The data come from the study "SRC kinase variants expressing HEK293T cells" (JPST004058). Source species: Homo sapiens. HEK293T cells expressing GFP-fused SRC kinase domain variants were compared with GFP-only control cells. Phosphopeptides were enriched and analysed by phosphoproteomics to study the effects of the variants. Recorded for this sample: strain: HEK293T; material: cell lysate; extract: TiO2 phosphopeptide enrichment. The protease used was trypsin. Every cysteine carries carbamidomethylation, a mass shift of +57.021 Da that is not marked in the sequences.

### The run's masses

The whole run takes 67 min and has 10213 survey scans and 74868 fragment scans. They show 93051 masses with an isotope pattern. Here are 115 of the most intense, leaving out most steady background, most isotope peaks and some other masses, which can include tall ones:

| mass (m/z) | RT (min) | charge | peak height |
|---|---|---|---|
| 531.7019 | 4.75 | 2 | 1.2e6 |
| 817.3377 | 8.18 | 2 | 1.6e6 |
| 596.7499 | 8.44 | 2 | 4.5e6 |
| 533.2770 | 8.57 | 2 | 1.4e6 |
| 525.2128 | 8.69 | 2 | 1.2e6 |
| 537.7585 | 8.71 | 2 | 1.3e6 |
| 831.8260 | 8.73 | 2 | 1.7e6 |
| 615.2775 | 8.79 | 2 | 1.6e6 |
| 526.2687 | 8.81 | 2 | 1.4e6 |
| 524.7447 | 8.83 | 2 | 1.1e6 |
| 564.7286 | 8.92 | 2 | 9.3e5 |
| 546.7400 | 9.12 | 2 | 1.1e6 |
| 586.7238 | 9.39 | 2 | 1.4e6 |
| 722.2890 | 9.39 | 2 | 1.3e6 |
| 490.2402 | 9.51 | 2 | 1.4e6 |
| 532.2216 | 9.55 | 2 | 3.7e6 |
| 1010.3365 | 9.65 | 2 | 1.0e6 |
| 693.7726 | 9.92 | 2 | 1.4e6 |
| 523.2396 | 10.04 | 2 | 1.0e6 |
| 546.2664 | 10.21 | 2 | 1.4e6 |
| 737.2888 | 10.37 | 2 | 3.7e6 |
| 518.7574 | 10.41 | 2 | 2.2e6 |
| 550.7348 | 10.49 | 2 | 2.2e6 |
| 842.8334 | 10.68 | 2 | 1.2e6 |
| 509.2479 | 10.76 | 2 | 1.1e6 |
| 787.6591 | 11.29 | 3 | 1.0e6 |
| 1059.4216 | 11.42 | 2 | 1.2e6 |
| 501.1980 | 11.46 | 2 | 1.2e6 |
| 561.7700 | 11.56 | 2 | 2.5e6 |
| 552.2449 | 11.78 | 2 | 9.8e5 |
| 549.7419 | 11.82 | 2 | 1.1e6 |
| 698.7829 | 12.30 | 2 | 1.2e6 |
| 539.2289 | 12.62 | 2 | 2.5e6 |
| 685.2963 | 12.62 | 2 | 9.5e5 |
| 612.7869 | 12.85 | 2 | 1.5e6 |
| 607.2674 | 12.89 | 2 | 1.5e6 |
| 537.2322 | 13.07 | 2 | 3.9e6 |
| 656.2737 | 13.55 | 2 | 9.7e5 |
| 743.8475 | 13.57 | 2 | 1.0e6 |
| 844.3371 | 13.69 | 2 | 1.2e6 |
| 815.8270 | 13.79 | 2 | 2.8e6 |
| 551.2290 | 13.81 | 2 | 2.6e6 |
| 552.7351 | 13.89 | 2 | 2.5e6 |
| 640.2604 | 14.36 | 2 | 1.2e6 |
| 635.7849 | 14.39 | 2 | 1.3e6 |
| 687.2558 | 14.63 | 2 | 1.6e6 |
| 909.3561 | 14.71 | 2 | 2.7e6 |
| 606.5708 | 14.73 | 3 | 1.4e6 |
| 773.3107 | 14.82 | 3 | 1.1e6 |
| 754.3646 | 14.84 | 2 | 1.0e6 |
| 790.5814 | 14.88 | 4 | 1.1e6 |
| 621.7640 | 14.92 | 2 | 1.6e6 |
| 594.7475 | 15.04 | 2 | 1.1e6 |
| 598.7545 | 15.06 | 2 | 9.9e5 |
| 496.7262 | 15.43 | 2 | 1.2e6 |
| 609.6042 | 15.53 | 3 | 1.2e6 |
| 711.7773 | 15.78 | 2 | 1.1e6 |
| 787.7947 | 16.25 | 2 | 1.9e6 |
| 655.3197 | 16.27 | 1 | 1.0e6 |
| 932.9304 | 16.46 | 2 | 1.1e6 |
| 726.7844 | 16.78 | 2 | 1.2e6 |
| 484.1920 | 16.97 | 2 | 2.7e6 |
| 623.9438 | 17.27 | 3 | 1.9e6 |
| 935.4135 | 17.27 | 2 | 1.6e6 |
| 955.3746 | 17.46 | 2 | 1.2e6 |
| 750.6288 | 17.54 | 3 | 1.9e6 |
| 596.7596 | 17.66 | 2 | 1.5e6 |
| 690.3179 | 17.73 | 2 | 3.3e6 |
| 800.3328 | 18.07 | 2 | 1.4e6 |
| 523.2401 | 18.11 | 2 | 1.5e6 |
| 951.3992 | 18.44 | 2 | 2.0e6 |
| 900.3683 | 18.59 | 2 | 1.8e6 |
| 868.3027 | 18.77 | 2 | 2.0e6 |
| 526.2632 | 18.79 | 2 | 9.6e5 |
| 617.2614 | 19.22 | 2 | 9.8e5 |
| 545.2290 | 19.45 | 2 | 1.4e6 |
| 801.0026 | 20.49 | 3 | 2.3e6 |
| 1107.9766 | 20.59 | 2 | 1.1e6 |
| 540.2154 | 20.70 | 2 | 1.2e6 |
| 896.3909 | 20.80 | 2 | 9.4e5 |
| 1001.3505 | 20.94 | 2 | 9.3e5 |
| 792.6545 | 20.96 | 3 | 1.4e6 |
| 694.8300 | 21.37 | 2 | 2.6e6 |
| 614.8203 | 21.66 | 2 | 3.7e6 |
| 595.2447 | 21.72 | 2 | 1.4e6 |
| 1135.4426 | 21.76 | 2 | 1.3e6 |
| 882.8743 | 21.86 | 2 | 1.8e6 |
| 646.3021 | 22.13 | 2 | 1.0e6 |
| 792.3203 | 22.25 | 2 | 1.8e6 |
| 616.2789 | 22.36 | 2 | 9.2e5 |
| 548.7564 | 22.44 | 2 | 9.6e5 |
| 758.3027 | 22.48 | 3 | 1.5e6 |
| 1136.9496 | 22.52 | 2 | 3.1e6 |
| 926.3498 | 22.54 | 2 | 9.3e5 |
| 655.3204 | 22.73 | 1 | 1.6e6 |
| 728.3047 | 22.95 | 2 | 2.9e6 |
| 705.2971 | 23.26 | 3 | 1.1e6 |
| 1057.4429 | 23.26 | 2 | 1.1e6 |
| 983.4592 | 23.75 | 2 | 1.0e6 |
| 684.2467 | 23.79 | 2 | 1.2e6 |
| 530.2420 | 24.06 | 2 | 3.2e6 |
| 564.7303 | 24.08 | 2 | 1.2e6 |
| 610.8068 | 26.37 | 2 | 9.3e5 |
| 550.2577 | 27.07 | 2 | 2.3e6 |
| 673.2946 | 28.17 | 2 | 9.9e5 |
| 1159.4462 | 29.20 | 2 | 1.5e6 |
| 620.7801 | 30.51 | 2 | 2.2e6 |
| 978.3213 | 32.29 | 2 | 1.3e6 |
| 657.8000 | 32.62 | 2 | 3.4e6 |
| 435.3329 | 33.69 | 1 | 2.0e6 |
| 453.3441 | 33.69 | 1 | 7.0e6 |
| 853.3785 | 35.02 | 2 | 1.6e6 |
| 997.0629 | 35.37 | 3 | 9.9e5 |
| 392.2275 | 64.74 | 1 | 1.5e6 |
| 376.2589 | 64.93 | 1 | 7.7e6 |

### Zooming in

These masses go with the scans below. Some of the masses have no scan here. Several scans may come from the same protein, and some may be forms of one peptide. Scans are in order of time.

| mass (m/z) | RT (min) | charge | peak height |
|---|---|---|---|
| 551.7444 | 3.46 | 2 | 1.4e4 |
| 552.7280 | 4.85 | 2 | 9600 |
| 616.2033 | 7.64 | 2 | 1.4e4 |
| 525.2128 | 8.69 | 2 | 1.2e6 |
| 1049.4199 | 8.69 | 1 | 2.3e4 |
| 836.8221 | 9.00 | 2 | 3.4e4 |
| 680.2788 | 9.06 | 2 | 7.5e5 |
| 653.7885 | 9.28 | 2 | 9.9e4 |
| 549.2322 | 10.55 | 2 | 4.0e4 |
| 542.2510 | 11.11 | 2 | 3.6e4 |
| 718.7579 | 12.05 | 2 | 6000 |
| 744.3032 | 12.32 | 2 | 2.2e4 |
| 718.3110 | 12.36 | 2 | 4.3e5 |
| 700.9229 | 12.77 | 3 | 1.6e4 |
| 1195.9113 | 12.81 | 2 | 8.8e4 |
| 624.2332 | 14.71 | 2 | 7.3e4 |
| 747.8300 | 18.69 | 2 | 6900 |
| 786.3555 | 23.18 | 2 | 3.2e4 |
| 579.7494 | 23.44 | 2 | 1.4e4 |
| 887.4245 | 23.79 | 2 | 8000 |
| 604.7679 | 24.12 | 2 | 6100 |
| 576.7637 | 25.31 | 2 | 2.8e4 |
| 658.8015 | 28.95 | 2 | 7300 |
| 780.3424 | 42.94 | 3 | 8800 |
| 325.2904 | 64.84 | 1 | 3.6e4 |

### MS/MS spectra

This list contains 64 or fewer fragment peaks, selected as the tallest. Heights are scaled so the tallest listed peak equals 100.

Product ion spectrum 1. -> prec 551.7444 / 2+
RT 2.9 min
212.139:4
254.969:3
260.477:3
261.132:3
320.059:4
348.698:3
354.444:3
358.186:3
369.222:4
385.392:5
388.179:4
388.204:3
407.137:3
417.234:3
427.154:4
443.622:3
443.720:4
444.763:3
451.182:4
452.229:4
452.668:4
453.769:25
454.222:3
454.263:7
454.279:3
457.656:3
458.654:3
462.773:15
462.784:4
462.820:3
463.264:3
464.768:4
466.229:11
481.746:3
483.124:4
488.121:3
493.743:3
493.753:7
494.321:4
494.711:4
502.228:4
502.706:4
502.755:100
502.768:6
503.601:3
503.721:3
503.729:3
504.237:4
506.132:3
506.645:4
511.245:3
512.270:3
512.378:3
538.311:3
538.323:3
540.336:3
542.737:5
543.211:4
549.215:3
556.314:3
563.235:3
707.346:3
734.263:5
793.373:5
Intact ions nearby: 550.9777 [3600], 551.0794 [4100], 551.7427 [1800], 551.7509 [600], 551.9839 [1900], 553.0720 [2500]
Ions assigned: y3 369.222, b5 734.263, y6-98(2+) 388.179, y7-98(2+) 452.229, b2-18 212.139, p-98(2+) 502.755, p-18(2+) 542.737
Leading candidate: TKS[Phospho]RT[Phospho]PPR (prob. 50%) / T[Phospho]KSRT[Phospho]PPR (prob. 20%) / T[Phospho]KS[Phospho]RTPPR (prob. 15%)
The doubt is over which residue is modified.
Source protein: Serine/arginine repetitive matrix protein 2 (SRRM2, Q9UQ35)

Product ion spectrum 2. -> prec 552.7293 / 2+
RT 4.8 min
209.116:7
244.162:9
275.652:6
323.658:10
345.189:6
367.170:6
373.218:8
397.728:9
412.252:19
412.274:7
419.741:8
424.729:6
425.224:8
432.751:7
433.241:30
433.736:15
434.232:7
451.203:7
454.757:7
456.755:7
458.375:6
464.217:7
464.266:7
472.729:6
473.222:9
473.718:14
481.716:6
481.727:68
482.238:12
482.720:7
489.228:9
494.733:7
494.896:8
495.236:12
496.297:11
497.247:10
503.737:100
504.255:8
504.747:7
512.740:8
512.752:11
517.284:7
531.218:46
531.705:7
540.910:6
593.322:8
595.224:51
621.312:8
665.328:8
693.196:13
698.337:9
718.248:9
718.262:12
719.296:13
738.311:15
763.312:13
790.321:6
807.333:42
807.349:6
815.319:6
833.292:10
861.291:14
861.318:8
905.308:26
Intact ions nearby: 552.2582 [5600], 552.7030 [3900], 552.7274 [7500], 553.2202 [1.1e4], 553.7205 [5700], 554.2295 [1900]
Ions assigned: y2 244.162, y4 412.252, b5 693.196, b7 861.291, b5-98 595.224, b7-98 763.312, a7 833.292, p-98(2+) 503.737, int(RST) 345.189
Leading candidate: S[Phospho]RSTT[Phospho]PAPK (prob. 25%) / SRS[Phospho]TT[Phospho]PAPK (prob. 20%) / S[Phospho]RS[Phospho]TTPAPK (prob. 20%) / S[Phospho]RST[Phospho]TPAPK (prob. 10%)
The doubt is over which residue is modified.
Source protein: Serine/arginine repetitive matrix protein 2 (SRRM2, Q9UQ35), if the peptide is right

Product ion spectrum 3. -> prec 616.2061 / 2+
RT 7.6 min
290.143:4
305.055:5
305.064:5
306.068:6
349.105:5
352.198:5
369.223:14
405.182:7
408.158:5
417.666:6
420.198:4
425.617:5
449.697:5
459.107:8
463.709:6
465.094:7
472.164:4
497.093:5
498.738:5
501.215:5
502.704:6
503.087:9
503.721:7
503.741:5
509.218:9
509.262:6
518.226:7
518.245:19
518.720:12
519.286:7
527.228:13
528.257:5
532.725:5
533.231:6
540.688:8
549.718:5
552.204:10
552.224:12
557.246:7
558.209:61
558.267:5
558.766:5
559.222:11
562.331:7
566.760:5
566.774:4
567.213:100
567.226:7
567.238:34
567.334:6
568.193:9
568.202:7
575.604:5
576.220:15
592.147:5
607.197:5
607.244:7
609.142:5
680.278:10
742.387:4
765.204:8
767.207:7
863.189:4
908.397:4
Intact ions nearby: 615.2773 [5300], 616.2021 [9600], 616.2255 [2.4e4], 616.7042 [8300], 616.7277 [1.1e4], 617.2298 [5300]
Ions assigned: y3 369.223, y6 680.278, b2 305.064, b3 465.094, b5 609.142, b7 863.189, y3-17 352.198, b7-98 765.204, p-98(2+) 567.213, p-18(2+) 607.197
Leading candidate: HS[Phospho]CSGSS[Phospho]PPR (prob. 75%) / HS[Phospho]CSGS[Phospho]SPPR (prob. 10%) / HS[Phospho]CS[Phospho]GSSPPR (prob. 5%) / HSCS[Phospho]GSS[Phospho]PPR (prob. 5%)
The doubt is over which residue is modified.
Source protein: Serine/arginine repetitive matrix protein 2 (SRRM2, Q9UQ35)

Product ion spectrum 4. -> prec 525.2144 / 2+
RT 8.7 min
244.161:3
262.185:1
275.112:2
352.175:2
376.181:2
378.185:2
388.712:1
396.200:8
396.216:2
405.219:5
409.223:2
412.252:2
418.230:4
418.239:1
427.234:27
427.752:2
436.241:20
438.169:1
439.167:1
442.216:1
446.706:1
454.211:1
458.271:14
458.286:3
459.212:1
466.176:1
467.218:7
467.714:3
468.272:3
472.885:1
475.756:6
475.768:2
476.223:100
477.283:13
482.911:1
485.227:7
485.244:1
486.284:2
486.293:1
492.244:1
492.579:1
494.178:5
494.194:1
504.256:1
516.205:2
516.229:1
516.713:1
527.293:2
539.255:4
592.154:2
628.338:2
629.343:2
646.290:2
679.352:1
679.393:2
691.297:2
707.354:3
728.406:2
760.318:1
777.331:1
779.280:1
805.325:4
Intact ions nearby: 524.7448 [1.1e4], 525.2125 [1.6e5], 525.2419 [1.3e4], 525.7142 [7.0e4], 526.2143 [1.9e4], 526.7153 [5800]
Ions assigned: y4 458.271, b4 592.154, y5-98 527.293, y6-98 628.338, b4-98 494.178, b7-98 777.331, p-98(2+) 476.223, p-18(2+) 516.205
Leading candidate: S[Phospho]RTS[Phospho]PVSR (prob. 90%)
Source protein: Serine/arginine repetitive matrix protein 2 (SRRM2, Q9UQ35)

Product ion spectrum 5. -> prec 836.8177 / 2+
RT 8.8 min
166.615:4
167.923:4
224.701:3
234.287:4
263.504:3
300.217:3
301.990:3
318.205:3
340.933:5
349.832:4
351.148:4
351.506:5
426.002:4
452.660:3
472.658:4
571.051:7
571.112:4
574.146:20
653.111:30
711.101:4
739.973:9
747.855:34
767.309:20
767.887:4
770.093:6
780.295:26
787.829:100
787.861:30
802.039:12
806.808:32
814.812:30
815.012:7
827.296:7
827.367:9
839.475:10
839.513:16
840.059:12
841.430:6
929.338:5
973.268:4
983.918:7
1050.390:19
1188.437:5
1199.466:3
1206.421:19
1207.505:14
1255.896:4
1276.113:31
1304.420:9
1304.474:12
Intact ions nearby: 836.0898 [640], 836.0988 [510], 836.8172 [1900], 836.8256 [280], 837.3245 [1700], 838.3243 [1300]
Ions assigned: y7 767.309, b9 1050.390, b11 1304.420, b11-98 1206.421, p-98(2+) 787.829
Leading candidate: T[Phospho]PSRHSCSGSS[Phospho]PPR (prob. 20%) / TPS[Phospho]RHSCSGSS[Phospho]PPR (prob. 10%) / TPSRHS[Phospho]CSGSS[Phospho]PPR (prob. 5%)
The doubt is over which residue is modified.
Source protein: Serine/arginine repetitive matrix protein 2 (SRRM2, Q9UQ35), if the peptide is right

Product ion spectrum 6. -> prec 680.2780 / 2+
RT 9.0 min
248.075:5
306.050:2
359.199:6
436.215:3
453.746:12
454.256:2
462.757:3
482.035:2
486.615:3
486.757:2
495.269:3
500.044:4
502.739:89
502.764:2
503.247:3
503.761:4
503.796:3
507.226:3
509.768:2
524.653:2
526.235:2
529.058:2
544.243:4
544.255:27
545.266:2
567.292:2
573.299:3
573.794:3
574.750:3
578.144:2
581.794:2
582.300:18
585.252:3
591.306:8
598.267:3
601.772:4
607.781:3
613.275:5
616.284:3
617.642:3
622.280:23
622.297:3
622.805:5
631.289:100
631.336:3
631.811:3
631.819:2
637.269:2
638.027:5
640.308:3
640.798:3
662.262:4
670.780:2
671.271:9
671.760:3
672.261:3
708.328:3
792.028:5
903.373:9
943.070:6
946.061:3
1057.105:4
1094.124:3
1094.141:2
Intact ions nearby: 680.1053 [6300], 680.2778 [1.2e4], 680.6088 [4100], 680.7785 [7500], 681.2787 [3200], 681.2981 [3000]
Ions assigned: y3 359.199, y8(2+) 502.739, y8-98(2+) 453.746, y9-98(2+) 544.255, b8-98 903.373, b10-98(2+) 544.243, p-98(2+) 631.289, p-18(2+) 671.271, p-17(2+) 671.760, p-17(2+) iso1 672.261
Leading candidate: SST[Phospho]PPRQS[Phospho]PSR (prob. 85%)
Source protein: Serine/arginine repetitive matrix protein 2 (SRRM2, Q9UQ35)

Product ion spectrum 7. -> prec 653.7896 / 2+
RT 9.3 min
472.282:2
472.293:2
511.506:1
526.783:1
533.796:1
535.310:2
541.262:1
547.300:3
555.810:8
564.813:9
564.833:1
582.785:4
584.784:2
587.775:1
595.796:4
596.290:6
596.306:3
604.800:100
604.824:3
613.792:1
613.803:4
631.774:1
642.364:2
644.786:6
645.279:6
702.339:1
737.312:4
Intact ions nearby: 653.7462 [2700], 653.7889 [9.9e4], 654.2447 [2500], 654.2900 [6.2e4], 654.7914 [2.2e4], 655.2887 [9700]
Ions assigned: y4 472.293, y6-98 642.364, b6-98 737.312, p-98(2+) 604.800, p-18(2+) 644.786, p-17(2+) 645.279
Leading candidate: S[Phospho]RSRTS[Phospho]PVTR (prob. 30%) / SRS[Phospho]RTS[Phospho]PVTR (prob. 20%)
The doubt is over which residue is modified.
Source protein: Serine/arginine repetitive matrix protein 2 (SRRM2, Q9UQ35), if the peptide is right

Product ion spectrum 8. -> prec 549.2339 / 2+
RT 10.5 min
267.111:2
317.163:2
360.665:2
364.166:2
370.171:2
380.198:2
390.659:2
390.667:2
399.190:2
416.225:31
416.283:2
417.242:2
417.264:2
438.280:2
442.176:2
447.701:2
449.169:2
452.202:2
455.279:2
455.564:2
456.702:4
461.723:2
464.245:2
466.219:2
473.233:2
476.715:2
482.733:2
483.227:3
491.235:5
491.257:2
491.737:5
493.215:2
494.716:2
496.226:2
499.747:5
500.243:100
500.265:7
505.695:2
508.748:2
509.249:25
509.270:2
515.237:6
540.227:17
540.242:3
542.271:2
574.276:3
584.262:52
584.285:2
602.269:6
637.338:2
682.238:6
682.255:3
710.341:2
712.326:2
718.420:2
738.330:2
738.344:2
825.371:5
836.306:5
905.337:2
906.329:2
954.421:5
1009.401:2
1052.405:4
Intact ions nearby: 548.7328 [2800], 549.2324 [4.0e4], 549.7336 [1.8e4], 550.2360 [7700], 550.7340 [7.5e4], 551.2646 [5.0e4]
Ions assigned: none made
Leading candidate: none found

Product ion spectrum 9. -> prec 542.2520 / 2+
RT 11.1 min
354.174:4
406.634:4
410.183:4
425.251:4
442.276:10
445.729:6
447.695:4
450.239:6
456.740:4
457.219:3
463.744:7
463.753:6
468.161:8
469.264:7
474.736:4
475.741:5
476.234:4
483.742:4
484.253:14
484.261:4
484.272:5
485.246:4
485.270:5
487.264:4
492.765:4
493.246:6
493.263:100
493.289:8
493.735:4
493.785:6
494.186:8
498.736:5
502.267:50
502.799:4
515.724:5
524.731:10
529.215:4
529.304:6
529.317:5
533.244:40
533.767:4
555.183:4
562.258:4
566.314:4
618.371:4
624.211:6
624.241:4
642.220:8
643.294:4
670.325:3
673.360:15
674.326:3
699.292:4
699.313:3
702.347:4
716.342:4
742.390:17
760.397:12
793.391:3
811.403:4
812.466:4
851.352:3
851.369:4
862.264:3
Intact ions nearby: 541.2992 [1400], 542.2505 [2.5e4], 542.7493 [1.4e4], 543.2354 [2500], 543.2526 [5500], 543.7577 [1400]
Ions assigned: y4 442.276, y5 529.304, y7 673.360, y9(2+) 498.736, b4 468.161, b5 555.183, b6 642.220, y4-17 425.251, y8-98 742.390, b5-98 457.219, b6-18 624.211, b9-98 811.403, p-98(2+) 493.263, p-18(2+) 533.244
Leading candidate: SRS[Phospho]GSSPGLR (prob. 70%) / S[Phospho]RSGSSPGLR (prob. 25%)
The doubt is over which residue is modified.
Source protein: Serine/arginine repetitive matrix protein 2 (SRRM2, Q9UQ35)

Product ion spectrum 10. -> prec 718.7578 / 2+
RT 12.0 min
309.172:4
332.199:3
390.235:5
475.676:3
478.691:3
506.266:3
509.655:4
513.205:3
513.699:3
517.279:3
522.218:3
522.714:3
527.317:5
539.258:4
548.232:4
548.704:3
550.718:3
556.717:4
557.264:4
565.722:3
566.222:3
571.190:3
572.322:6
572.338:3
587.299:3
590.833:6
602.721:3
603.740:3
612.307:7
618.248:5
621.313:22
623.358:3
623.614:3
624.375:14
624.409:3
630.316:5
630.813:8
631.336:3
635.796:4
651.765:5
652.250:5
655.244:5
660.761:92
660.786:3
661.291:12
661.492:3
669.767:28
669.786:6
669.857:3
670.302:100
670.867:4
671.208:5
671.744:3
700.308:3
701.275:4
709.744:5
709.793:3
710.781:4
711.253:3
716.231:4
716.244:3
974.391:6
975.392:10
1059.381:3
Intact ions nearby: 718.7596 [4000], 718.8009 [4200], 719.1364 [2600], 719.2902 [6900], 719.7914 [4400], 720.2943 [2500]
Ions assigned: y3 390.235, y7 974.391, y8(2+) 571.190, y7-18(2+) 478.691, y8-98(2+) 522.218, y9-98(2+) 565.722, p-98(2+) 669.767, p-18(2+) 709.744, y8-98(2+) iso1 522.714, y9-98(2+) iso1 566.222
Leading candidate: [Gln->pyro-Glu]-QPSS[Phospho]PY[Phospho]EDKDK (prob. 85%) / [Gln->pyro-Glu]-QPS[Phospho]SPY[Phospho]EDKDK (prob. 5%)
The doubt is over which residue is modified.
Source protein: Serine/arginine repetitive matrix protein 2 (SRRM2, Q9UQ35)

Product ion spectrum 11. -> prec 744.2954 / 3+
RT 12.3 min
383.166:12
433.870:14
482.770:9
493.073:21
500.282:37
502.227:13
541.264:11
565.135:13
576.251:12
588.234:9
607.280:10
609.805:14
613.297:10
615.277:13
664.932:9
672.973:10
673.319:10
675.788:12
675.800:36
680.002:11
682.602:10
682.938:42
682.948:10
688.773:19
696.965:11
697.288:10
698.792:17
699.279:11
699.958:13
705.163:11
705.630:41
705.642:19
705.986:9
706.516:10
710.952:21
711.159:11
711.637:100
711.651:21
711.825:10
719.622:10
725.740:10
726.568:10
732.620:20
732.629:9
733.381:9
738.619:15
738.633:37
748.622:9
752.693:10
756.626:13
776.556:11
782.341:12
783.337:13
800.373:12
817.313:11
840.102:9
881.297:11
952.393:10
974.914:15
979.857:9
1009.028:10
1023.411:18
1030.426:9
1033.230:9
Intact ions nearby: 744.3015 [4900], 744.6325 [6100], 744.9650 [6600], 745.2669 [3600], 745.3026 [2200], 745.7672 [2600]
Ions assigned: y4 500.282, y11(2+) 675.788, y17(2+) 1023.411, y17(3+) 682.602, b5 502.227, b8 881.297, b12(2+) 688.773, y8-18 952.393, b4-18 383.166, b8-98 783.337, b15-98(2+) 817.313, p-98(3+) 711.637, p-17(3+) 738.619
Leading candidate: GQSQTS[Phospho]PDHRSDTSS[Phospho]PEVR (prob. 60%) / GQSQTS[Phospho]PDHRSDTS[Phospho]SPEVR (prob. 10%) / GQSQTS[Phospho]PDHRSDT[Phospho]SSPEVR (prob. 5%) / GQSQTS[Phospho]PDHRS[Phospho]DTSSPEVR (prob. 5%)
The doubt is over which residue is modified.
Source protein: Serine/arginine repetitive matrix protein 2 (SRRM2, Q9UQ35), if the peptide is right

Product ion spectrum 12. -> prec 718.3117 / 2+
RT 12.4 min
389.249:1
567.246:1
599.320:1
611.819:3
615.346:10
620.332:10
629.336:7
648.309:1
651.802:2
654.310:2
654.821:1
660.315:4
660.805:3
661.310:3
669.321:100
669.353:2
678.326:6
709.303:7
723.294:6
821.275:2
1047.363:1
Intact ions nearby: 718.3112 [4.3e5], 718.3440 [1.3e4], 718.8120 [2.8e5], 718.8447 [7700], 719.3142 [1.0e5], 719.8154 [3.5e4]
Ions assigned: y3 389.249, y5 615.346, b4 567.246, b6 821.275, b8 1047.363, b6-98 723.294, p-98(2+) 669.321, p-18(2+) 709.303
Leading candidate: RS[Phospho]SRSS[Phospho]PELTR (prob. 35%) / RSS[Phospho]RSS[Phospho]PELTR (prob. 30%) / RSSRS[Phospho]S[Phospho]PELTR (prob. 15%)
The doubt is over which residue is modified.
Source protein: Serine/arginine repetitive matrix protein 2 (SRRM2, Q9UQ35), if the peptide is right

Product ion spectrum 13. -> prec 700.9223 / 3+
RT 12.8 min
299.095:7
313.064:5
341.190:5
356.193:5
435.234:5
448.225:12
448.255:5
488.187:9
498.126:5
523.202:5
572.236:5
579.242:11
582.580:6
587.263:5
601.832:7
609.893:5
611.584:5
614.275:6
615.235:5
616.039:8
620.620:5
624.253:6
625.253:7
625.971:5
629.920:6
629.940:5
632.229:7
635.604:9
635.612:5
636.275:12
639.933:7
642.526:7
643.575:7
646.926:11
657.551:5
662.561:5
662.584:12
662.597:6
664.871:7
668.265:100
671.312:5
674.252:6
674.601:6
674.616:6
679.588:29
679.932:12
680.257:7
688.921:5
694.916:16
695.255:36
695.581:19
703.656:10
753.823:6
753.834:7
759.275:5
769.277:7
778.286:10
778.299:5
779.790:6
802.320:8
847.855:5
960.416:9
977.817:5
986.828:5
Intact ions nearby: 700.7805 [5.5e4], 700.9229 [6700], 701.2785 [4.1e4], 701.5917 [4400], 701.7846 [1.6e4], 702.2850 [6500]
Ions assigned: y4 448.225, y7 759.275, y11(2+) 632.229, y14(2+) 802.320, y17(3+) 643.575, y18(3+) 662.584, b5 498.126, b9(2+) 488.187, b18(2+) 977.817, b4-98 299.095, b11-98(2+) 579.242, b15-98(2+) 778.286, p-98(3+) 668.265, p-64(3+) 679.588, p-18(3+) 694.916, p-17(3+) 695.255
Leading candidate: DGS[Phospho]GTPSRHS[Phospho]LSGSS[Phospho]PGM[Oxidation]K (prob. 15%) / DGSGT[Phospho]PSRHS[Phospho]LSGSS[Phospho]PGM[Oxidation]K (prob. 10%) / DGS[Phospho]GTPSRHSLS[Phospho]GSS[Phospho]PGM[Oxidation]K (prob. 5%) / DGSGT[Phospho]PSRHSLS[Phospho]GSS[Phospho]PGM[Oxidation]K (prob. 5%)
The doubt is over which residue is modified.
Source protein: Serine/arginine repetitive matrix protein 2 (SRRM2, Q9UQ35), if the peptide is right

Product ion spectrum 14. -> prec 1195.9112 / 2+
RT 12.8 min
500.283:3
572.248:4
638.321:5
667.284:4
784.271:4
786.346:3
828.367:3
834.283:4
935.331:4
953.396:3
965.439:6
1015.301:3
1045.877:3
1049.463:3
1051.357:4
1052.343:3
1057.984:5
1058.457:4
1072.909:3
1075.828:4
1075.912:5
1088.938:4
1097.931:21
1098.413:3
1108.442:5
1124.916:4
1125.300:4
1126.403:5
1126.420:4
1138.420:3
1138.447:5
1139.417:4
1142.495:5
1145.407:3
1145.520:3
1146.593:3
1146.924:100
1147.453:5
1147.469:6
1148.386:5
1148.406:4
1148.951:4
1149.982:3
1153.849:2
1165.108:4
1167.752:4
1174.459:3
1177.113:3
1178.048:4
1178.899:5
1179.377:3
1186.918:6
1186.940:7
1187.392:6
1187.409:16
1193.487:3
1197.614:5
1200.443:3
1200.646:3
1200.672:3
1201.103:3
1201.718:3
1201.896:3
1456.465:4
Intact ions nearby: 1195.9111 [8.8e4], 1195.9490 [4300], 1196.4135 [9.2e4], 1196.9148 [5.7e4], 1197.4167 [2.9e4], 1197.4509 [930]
Ions assigned: y4 500.283, y5 667.284, y6 834.283, y7 935.331, b10 1174.459, p-98(2+) 1146.924, p-18(2+) 1186.918, p-17(2+) 1187.392
Leading candidate: GQSQTS[Phospho]PDHRS[Phospho]DTS[Phospho]S[Phospho]PEVR (prob. 25%) / GQS[Phospho]QTSPDHRS[Phospho]DTS[Phospho]S[Phospho]PEVR (prob. 10%) / GQS[Phospho]QTS[Phospho]PDHRSDTS[Phospho]S[Phospho]PEVR (prob. 5%)
The doubt is over which residue is modified.
Source protein: Serine/arginine repetitive matrix protein 2 (SRRM2, Q9UQ35), if the peptide is right

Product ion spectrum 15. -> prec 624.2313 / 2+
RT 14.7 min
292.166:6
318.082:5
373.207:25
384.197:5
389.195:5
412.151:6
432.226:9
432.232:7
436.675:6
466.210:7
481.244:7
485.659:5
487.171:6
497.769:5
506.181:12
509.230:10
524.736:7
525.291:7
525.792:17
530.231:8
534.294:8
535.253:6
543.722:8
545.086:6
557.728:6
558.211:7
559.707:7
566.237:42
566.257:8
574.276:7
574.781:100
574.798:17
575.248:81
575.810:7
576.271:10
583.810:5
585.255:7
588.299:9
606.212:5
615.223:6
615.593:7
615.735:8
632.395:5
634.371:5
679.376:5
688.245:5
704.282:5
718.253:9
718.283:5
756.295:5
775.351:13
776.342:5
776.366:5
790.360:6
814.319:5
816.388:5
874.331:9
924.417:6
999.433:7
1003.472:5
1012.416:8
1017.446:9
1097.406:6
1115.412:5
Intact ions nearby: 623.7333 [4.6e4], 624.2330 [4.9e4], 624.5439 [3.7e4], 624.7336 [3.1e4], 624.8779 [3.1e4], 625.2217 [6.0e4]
Ions assigned: y4 432.226, b9(2+) 485.659, y10-98 1012.416, b4-98 487.171, b7-98 718.253, b9-98(2+) 436.675, p-98(2+) 575.248, p-18(2+) 615.223
Leading candidate: HS[Phospho]LS[Phospho]GSSPGMK (prob. 35%) / HS[Phospho]LSGSS[Phospho]PGMK (prob. 30%) / HS[Phospho]LSGS[Phospho]SPGMK (prob. 10%) / HSLS[Phospho]GSS[Phospho]PGMK (prob. 10%)
The doubt is over which residue is modified.
Source protein: Serine/arginine repetitive matrix protein 2 (SRRM2, Q9UQ35)

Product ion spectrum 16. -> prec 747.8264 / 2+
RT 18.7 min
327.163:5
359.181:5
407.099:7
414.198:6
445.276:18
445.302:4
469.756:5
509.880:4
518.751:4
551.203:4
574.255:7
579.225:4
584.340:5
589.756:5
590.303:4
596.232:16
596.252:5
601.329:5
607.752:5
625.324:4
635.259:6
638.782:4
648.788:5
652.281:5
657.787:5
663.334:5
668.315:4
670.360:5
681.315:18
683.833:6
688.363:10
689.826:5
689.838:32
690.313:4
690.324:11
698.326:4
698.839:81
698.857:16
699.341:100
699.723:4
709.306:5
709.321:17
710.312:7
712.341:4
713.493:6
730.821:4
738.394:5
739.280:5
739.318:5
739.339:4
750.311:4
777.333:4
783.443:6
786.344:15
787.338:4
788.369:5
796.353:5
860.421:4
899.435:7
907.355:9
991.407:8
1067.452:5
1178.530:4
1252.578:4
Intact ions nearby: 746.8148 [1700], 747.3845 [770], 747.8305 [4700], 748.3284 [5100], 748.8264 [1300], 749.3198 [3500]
Ions assigned: y5 445.276, y8 786.344, y9 899.435, y10(2+) 518.751, b5 596.232, b6 709.321, b7 796.353, y7-98 601.329, y7-18 681.315, y8-98 688.363, y10-98(2+) 469.756, y11-18(2+) 574.255, y12-18(2+) 638.782, y13-98(2+) 663.334, p-98(2+) 698.839, p-17(2+) 739.318, p-98(2+) iso1 699.341
Leading candidate: AEEEHLSSS[Phospho]GGLAK (prob. 55%) / AEEEHLSS[Phospho]SGGLAK (prob. 30%)
The doubt is over which residue is modified.
Source protein: Rho GTPase-activating protein 29 (ARHGAP29, Q52LW3)

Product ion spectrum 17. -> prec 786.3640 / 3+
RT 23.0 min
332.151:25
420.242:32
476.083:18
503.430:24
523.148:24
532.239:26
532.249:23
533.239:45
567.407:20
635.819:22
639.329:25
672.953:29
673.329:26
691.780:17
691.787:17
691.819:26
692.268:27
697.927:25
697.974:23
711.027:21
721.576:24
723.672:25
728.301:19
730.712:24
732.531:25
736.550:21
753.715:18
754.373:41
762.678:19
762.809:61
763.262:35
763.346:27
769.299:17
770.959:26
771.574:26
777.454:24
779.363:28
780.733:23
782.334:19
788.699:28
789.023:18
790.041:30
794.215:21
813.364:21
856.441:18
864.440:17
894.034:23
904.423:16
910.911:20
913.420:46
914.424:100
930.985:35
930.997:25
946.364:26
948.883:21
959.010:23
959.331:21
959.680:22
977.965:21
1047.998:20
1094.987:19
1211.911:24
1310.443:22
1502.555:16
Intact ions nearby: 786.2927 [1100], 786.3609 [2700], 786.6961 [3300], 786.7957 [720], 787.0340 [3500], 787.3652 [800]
Ions assigned: y4 420.242, y12(2+) 691.819, y17(2+) 913.420, y20(2+) 1094.987, y21(3+) 762.678, b5 532.239, y17-98(2+) 864.440, y17-18(2+) 904.423
Leading candidate: APFSEPGTTSTQRPSS[Phospho]PETATK (prob. 45%) / APFSEPGTTSTQRPS[Phospho]SPETATK (prob. 10%)
The doubt is over which residue is modified.
Source protein: Serine/arginine repetitive matrix protein 2 (SRRM2, Q9UQ35), if the peptide is right

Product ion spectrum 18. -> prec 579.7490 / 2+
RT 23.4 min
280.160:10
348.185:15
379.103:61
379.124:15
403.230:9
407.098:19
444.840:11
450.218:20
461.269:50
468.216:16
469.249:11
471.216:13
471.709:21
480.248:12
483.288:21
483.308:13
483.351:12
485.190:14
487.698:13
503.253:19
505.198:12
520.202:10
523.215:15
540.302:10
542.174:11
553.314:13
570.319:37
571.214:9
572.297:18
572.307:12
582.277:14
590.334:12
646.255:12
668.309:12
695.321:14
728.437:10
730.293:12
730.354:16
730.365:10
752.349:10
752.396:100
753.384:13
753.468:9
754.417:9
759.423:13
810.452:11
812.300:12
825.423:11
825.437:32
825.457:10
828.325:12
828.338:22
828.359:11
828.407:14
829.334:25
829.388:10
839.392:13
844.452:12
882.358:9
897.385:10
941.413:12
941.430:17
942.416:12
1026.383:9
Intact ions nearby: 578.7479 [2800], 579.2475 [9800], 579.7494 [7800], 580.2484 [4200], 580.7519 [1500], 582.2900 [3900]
Ions assigned: y3 348.185, y4 461.269, y6 752.396, b2 407.098, y5-17 572.307, a2 379.103, a3 542.174
Leading candidate: YY[Phospho]YQLNSK (prob. 70%) / Y[Phospho]YYQLNSK (prob. 20%)
The doubt is over which residue is modified.
Source protein: E3 SUMO-protein ligase CBX4 (CBX4, O00257)

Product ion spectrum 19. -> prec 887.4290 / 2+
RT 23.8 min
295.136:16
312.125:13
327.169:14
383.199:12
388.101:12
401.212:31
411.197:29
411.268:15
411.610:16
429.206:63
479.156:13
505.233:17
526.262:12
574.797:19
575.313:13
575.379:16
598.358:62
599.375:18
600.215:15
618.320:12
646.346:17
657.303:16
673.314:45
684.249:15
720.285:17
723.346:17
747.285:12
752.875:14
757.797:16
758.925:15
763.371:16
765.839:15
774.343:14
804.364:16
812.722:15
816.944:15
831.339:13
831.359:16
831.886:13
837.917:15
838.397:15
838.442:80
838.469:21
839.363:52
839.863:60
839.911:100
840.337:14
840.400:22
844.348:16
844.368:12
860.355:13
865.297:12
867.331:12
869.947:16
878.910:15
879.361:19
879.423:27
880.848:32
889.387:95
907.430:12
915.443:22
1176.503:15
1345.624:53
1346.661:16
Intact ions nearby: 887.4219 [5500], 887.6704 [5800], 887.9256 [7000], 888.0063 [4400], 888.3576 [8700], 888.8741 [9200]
Ions assigned: y6 598.358, y9 907.430, b7 657.303, b12 1176.503, p-98(2+) 838.442, p-17(2+) 878.910
Leading candidate: AADGGERPLAAS[Phospho]PPGTVK (prob. 60%)
Source protein: Protein Wiz (WIZ, O95785), if the peptide is right

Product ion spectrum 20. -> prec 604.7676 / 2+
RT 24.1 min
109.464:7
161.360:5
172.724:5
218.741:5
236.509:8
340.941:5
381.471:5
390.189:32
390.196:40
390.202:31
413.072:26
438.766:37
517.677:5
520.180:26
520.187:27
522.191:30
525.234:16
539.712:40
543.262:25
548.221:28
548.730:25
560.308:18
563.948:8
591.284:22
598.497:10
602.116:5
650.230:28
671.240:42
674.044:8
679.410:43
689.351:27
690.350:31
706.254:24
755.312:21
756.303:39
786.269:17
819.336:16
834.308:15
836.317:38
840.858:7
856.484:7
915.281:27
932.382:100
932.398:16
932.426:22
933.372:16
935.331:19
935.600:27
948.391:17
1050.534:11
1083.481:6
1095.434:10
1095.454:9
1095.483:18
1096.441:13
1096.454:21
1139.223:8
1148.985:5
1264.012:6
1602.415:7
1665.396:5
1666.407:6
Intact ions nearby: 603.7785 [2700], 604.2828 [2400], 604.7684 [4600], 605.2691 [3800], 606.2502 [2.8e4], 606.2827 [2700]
Ions assigned: y3 390.196, y5 560.308, y6 689.351, y7 932.382, y8 1095.434, y8(2+) 548.221, b3 520.187, b5 706.254, b6 819.336, y8-17(2+) 539.712, y8 iso1 1096.441
Leading candidate: LYY[Phospho]EGLQDK (prob. 99%)
Source protein: Hepatocyte growth factor-regulated tyrosine kinase substrate (HGS, O14964)

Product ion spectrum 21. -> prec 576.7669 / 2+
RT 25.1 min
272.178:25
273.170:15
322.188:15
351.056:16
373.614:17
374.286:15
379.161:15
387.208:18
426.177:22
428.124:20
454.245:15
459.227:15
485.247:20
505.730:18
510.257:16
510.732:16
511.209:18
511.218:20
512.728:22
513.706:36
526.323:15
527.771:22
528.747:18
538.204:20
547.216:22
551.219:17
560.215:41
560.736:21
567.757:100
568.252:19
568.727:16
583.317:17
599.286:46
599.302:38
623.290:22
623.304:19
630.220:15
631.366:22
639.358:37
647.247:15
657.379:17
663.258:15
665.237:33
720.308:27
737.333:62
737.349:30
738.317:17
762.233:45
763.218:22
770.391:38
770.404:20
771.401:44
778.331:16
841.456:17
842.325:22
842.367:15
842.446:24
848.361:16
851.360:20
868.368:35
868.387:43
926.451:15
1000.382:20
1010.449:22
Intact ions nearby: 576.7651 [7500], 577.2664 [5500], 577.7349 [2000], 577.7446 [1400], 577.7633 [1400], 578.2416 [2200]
Ions assigned: y5 623.290, y6 737.333, y7 868.368, y9 1010.449, y9(2+) 505.730, y6-98 639.358, y6-17 720.308, y7-98 770.404, y7-17(2+) 426.177, p-98(2+) 527.771, p-18(2+) 567.757, p-17(2+) 568.252
Leading candidate: AAAAMNLAS[Phospho]PR (prob. 70%)
Source protein: Serine/arginine repetitive matrix protein 2 (SRRM2, Q9UQ35), if the peptide is right

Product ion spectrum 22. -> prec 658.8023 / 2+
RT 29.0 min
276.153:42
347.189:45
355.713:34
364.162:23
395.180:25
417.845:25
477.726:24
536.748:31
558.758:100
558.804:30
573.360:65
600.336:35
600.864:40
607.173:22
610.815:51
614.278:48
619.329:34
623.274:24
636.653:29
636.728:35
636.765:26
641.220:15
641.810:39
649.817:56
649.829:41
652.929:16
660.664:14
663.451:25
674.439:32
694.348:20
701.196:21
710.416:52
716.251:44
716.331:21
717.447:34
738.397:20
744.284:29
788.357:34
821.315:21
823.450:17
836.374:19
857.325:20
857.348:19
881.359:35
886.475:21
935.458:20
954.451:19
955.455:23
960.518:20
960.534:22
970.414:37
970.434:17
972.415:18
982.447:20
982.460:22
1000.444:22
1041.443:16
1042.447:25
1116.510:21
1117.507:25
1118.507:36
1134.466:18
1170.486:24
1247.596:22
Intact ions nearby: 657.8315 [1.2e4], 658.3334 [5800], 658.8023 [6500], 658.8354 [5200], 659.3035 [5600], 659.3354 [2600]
Ions assigned: y2 276.153, y3 347.189, y5 573.360, y6 710.416, y6(2+) 355.713, y8 1116.510, y8(2+) 558.758, y9(2+) 623.274, b4 607.173, b6 857.325, b7 970.414, b8 1041.443, b9 1170.486, y9-18(2+) 614.278, y8 iso1 1117.507
Leading candidate: AEYY[Phospho]HLLAEK (prob. 85%) / AEY[Phospho]YHLLAEK (prob. 15%)
The doubt is over which residue is modified.
Source protein: Histone acetyltransferase p300 (EP300, Q09472)

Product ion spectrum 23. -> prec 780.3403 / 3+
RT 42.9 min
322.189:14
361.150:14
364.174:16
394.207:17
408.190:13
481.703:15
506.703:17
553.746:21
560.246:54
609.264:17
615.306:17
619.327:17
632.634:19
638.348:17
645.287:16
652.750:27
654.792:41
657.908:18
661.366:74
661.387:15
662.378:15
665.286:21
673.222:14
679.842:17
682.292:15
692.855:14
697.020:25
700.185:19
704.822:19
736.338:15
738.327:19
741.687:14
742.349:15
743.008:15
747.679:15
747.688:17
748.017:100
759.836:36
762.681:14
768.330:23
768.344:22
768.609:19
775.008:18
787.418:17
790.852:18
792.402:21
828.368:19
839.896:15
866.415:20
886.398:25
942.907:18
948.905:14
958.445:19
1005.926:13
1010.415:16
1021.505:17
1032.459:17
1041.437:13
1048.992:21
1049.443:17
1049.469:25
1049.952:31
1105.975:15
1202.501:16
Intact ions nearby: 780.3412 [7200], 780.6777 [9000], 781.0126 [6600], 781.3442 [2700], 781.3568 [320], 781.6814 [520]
Ions assigned: y2 322.189, y5 661.366, y6 828.368, y8 1032.459, y9(2+) 560.246, y12(2+) 759.836, b9(2+) 553.746, y7-98 787.418, y7-98(2+) 394.207, y9-98 1021.505, b10-18 1202.501, b11-18(2+) 645.287, b14-98(2+) 790.852, p-98(3+) 747.679
Leading candidate: ELSNS[Phospho]PLRENSFGS[Phospho]PLEFR (prob. 65%) / ELS[Phospho]NSPLRENSFGS[Phospho]PLEFR (prob. 25%)
The doubt is over which residue is modified.
Source protein: Serine/arginine repetitive matrix protein 2 (SRRM2, Q9UQ35)

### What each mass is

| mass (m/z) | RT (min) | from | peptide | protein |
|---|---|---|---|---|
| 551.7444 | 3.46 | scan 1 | TKS[Phospho]RT[Phospho]PPR (site uncertain) | SRRM2 |
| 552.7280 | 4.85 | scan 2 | S[Phospho]RSTT[Phospho]PAPK (only a guess) | SRRM2, if the peptide is right |
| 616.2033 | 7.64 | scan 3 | HS[Phospho]CSGSS[Phospho]PPR (site uncertain) | SRRM2 |
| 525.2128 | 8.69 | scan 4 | S[Phospho]RTS[Phospho]PVSR | SRRM2 |
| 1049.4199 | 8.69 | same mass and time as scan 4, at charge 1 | S[Phospho]RTS[Phospho]PVSR | SRRM2 |
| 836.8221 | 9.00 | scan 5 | T[Phospho]PSRHSCSGSS[Phospho]PPR (only a guess) | SRRM2, if the peptide is right |
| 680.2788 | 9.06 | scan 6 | SST[Phospho]PPRQS[Phospho]PSR | SRRM2 |
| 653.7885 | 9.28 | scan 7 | S[Phospho]RSRTS[Phospho]PVTR (only a guess) | SRRM2, if the peptide is right |
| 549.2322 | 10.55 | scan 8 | unknown | - |
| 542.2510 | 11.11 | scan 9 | SRS[Phospho]GSSPGLR (site uncertain) | SRRM2 |
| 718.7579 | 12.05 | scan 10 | [Gln->pyro-Glu]-QPSS[Phospho]PY[Phospho]EDKDK (site uncertain) | SRRM2 |
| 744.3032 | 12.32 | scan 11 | GQSQTS[Phospho]PDHRSDTSS[Phospho]PEVR (uncertain) | SRRM2, if the peptide is right |
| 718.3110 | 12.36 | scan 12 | RS[Phospho]SRSS[Phospho]PELTR (only a guess) | SRRM2, if the peptide is right |
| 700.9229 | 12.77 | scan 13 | DGS[Phospho]GTPSRHS[Phospho]LSGSS[Phospho]PGM[Oxidation]K (only a guess) | SRRM2, if the peptide is right |
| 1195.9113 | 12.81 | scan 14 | GQSQTS[Phospho]PDHRS[Phospho]DTS[Phospho]S[Phospho]PEVR (only a guess) | SRRM2, if the peptide is right |
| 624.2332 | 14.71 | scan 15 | HS[Phospho]LS[Phospho]GSSPGMK (site uncertain) | SRRM2 |
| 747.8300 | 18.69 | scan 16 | AEEEHLSSS[Phospho]GGLAK (site uncertain) | ARHGAP29 |
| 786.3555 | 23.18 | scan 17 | APFSEPGTTSTQRPSS[Phospho]PETATK (only a guess) | SRRM2, if the peptide is right |
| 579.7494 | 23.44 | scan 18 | YY[Phospho]YQLNSK (site uncertain) | CBX4 |
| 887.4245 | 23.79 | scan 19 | AADGGERPLAAS[Phospho]PPGTVK (uncertain) | WIZ, if the peptide is right |
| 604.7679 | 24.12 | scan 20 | LYY[Phospho]EGLQDK | HGS |
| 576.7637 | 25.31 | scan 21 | AAAAMNLAS[Phospho]PR (uncertain) | SRRM2, if the peptide is right |
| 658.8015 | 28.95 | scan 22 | AEYY[Phospho]HLLAEK (site uncertain) | EP300 |
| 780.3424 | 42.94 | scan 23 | ELSNS[Phospho]PLRENSFGS[Phospho]PLEFR (site uncertain) | SRRM2 |
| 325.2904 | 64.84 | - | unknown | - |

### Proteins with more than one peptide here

- Scans 1, 3, 4, 6, 9, 10, 15 and 23: 8 peptides of Serine/arginine repetitive matrix protein 2 (SRRM2, Q9UQ35). These scans cover residues 330-340, 889-898, 901-911, 1316-1334, 1439-1448, 1457-1467, 1680-1687 and 1890-1897 of its 2752 residues. Scans 2, 5, 7, 11, 12, 13, 14, 17 and 21 may belong here too.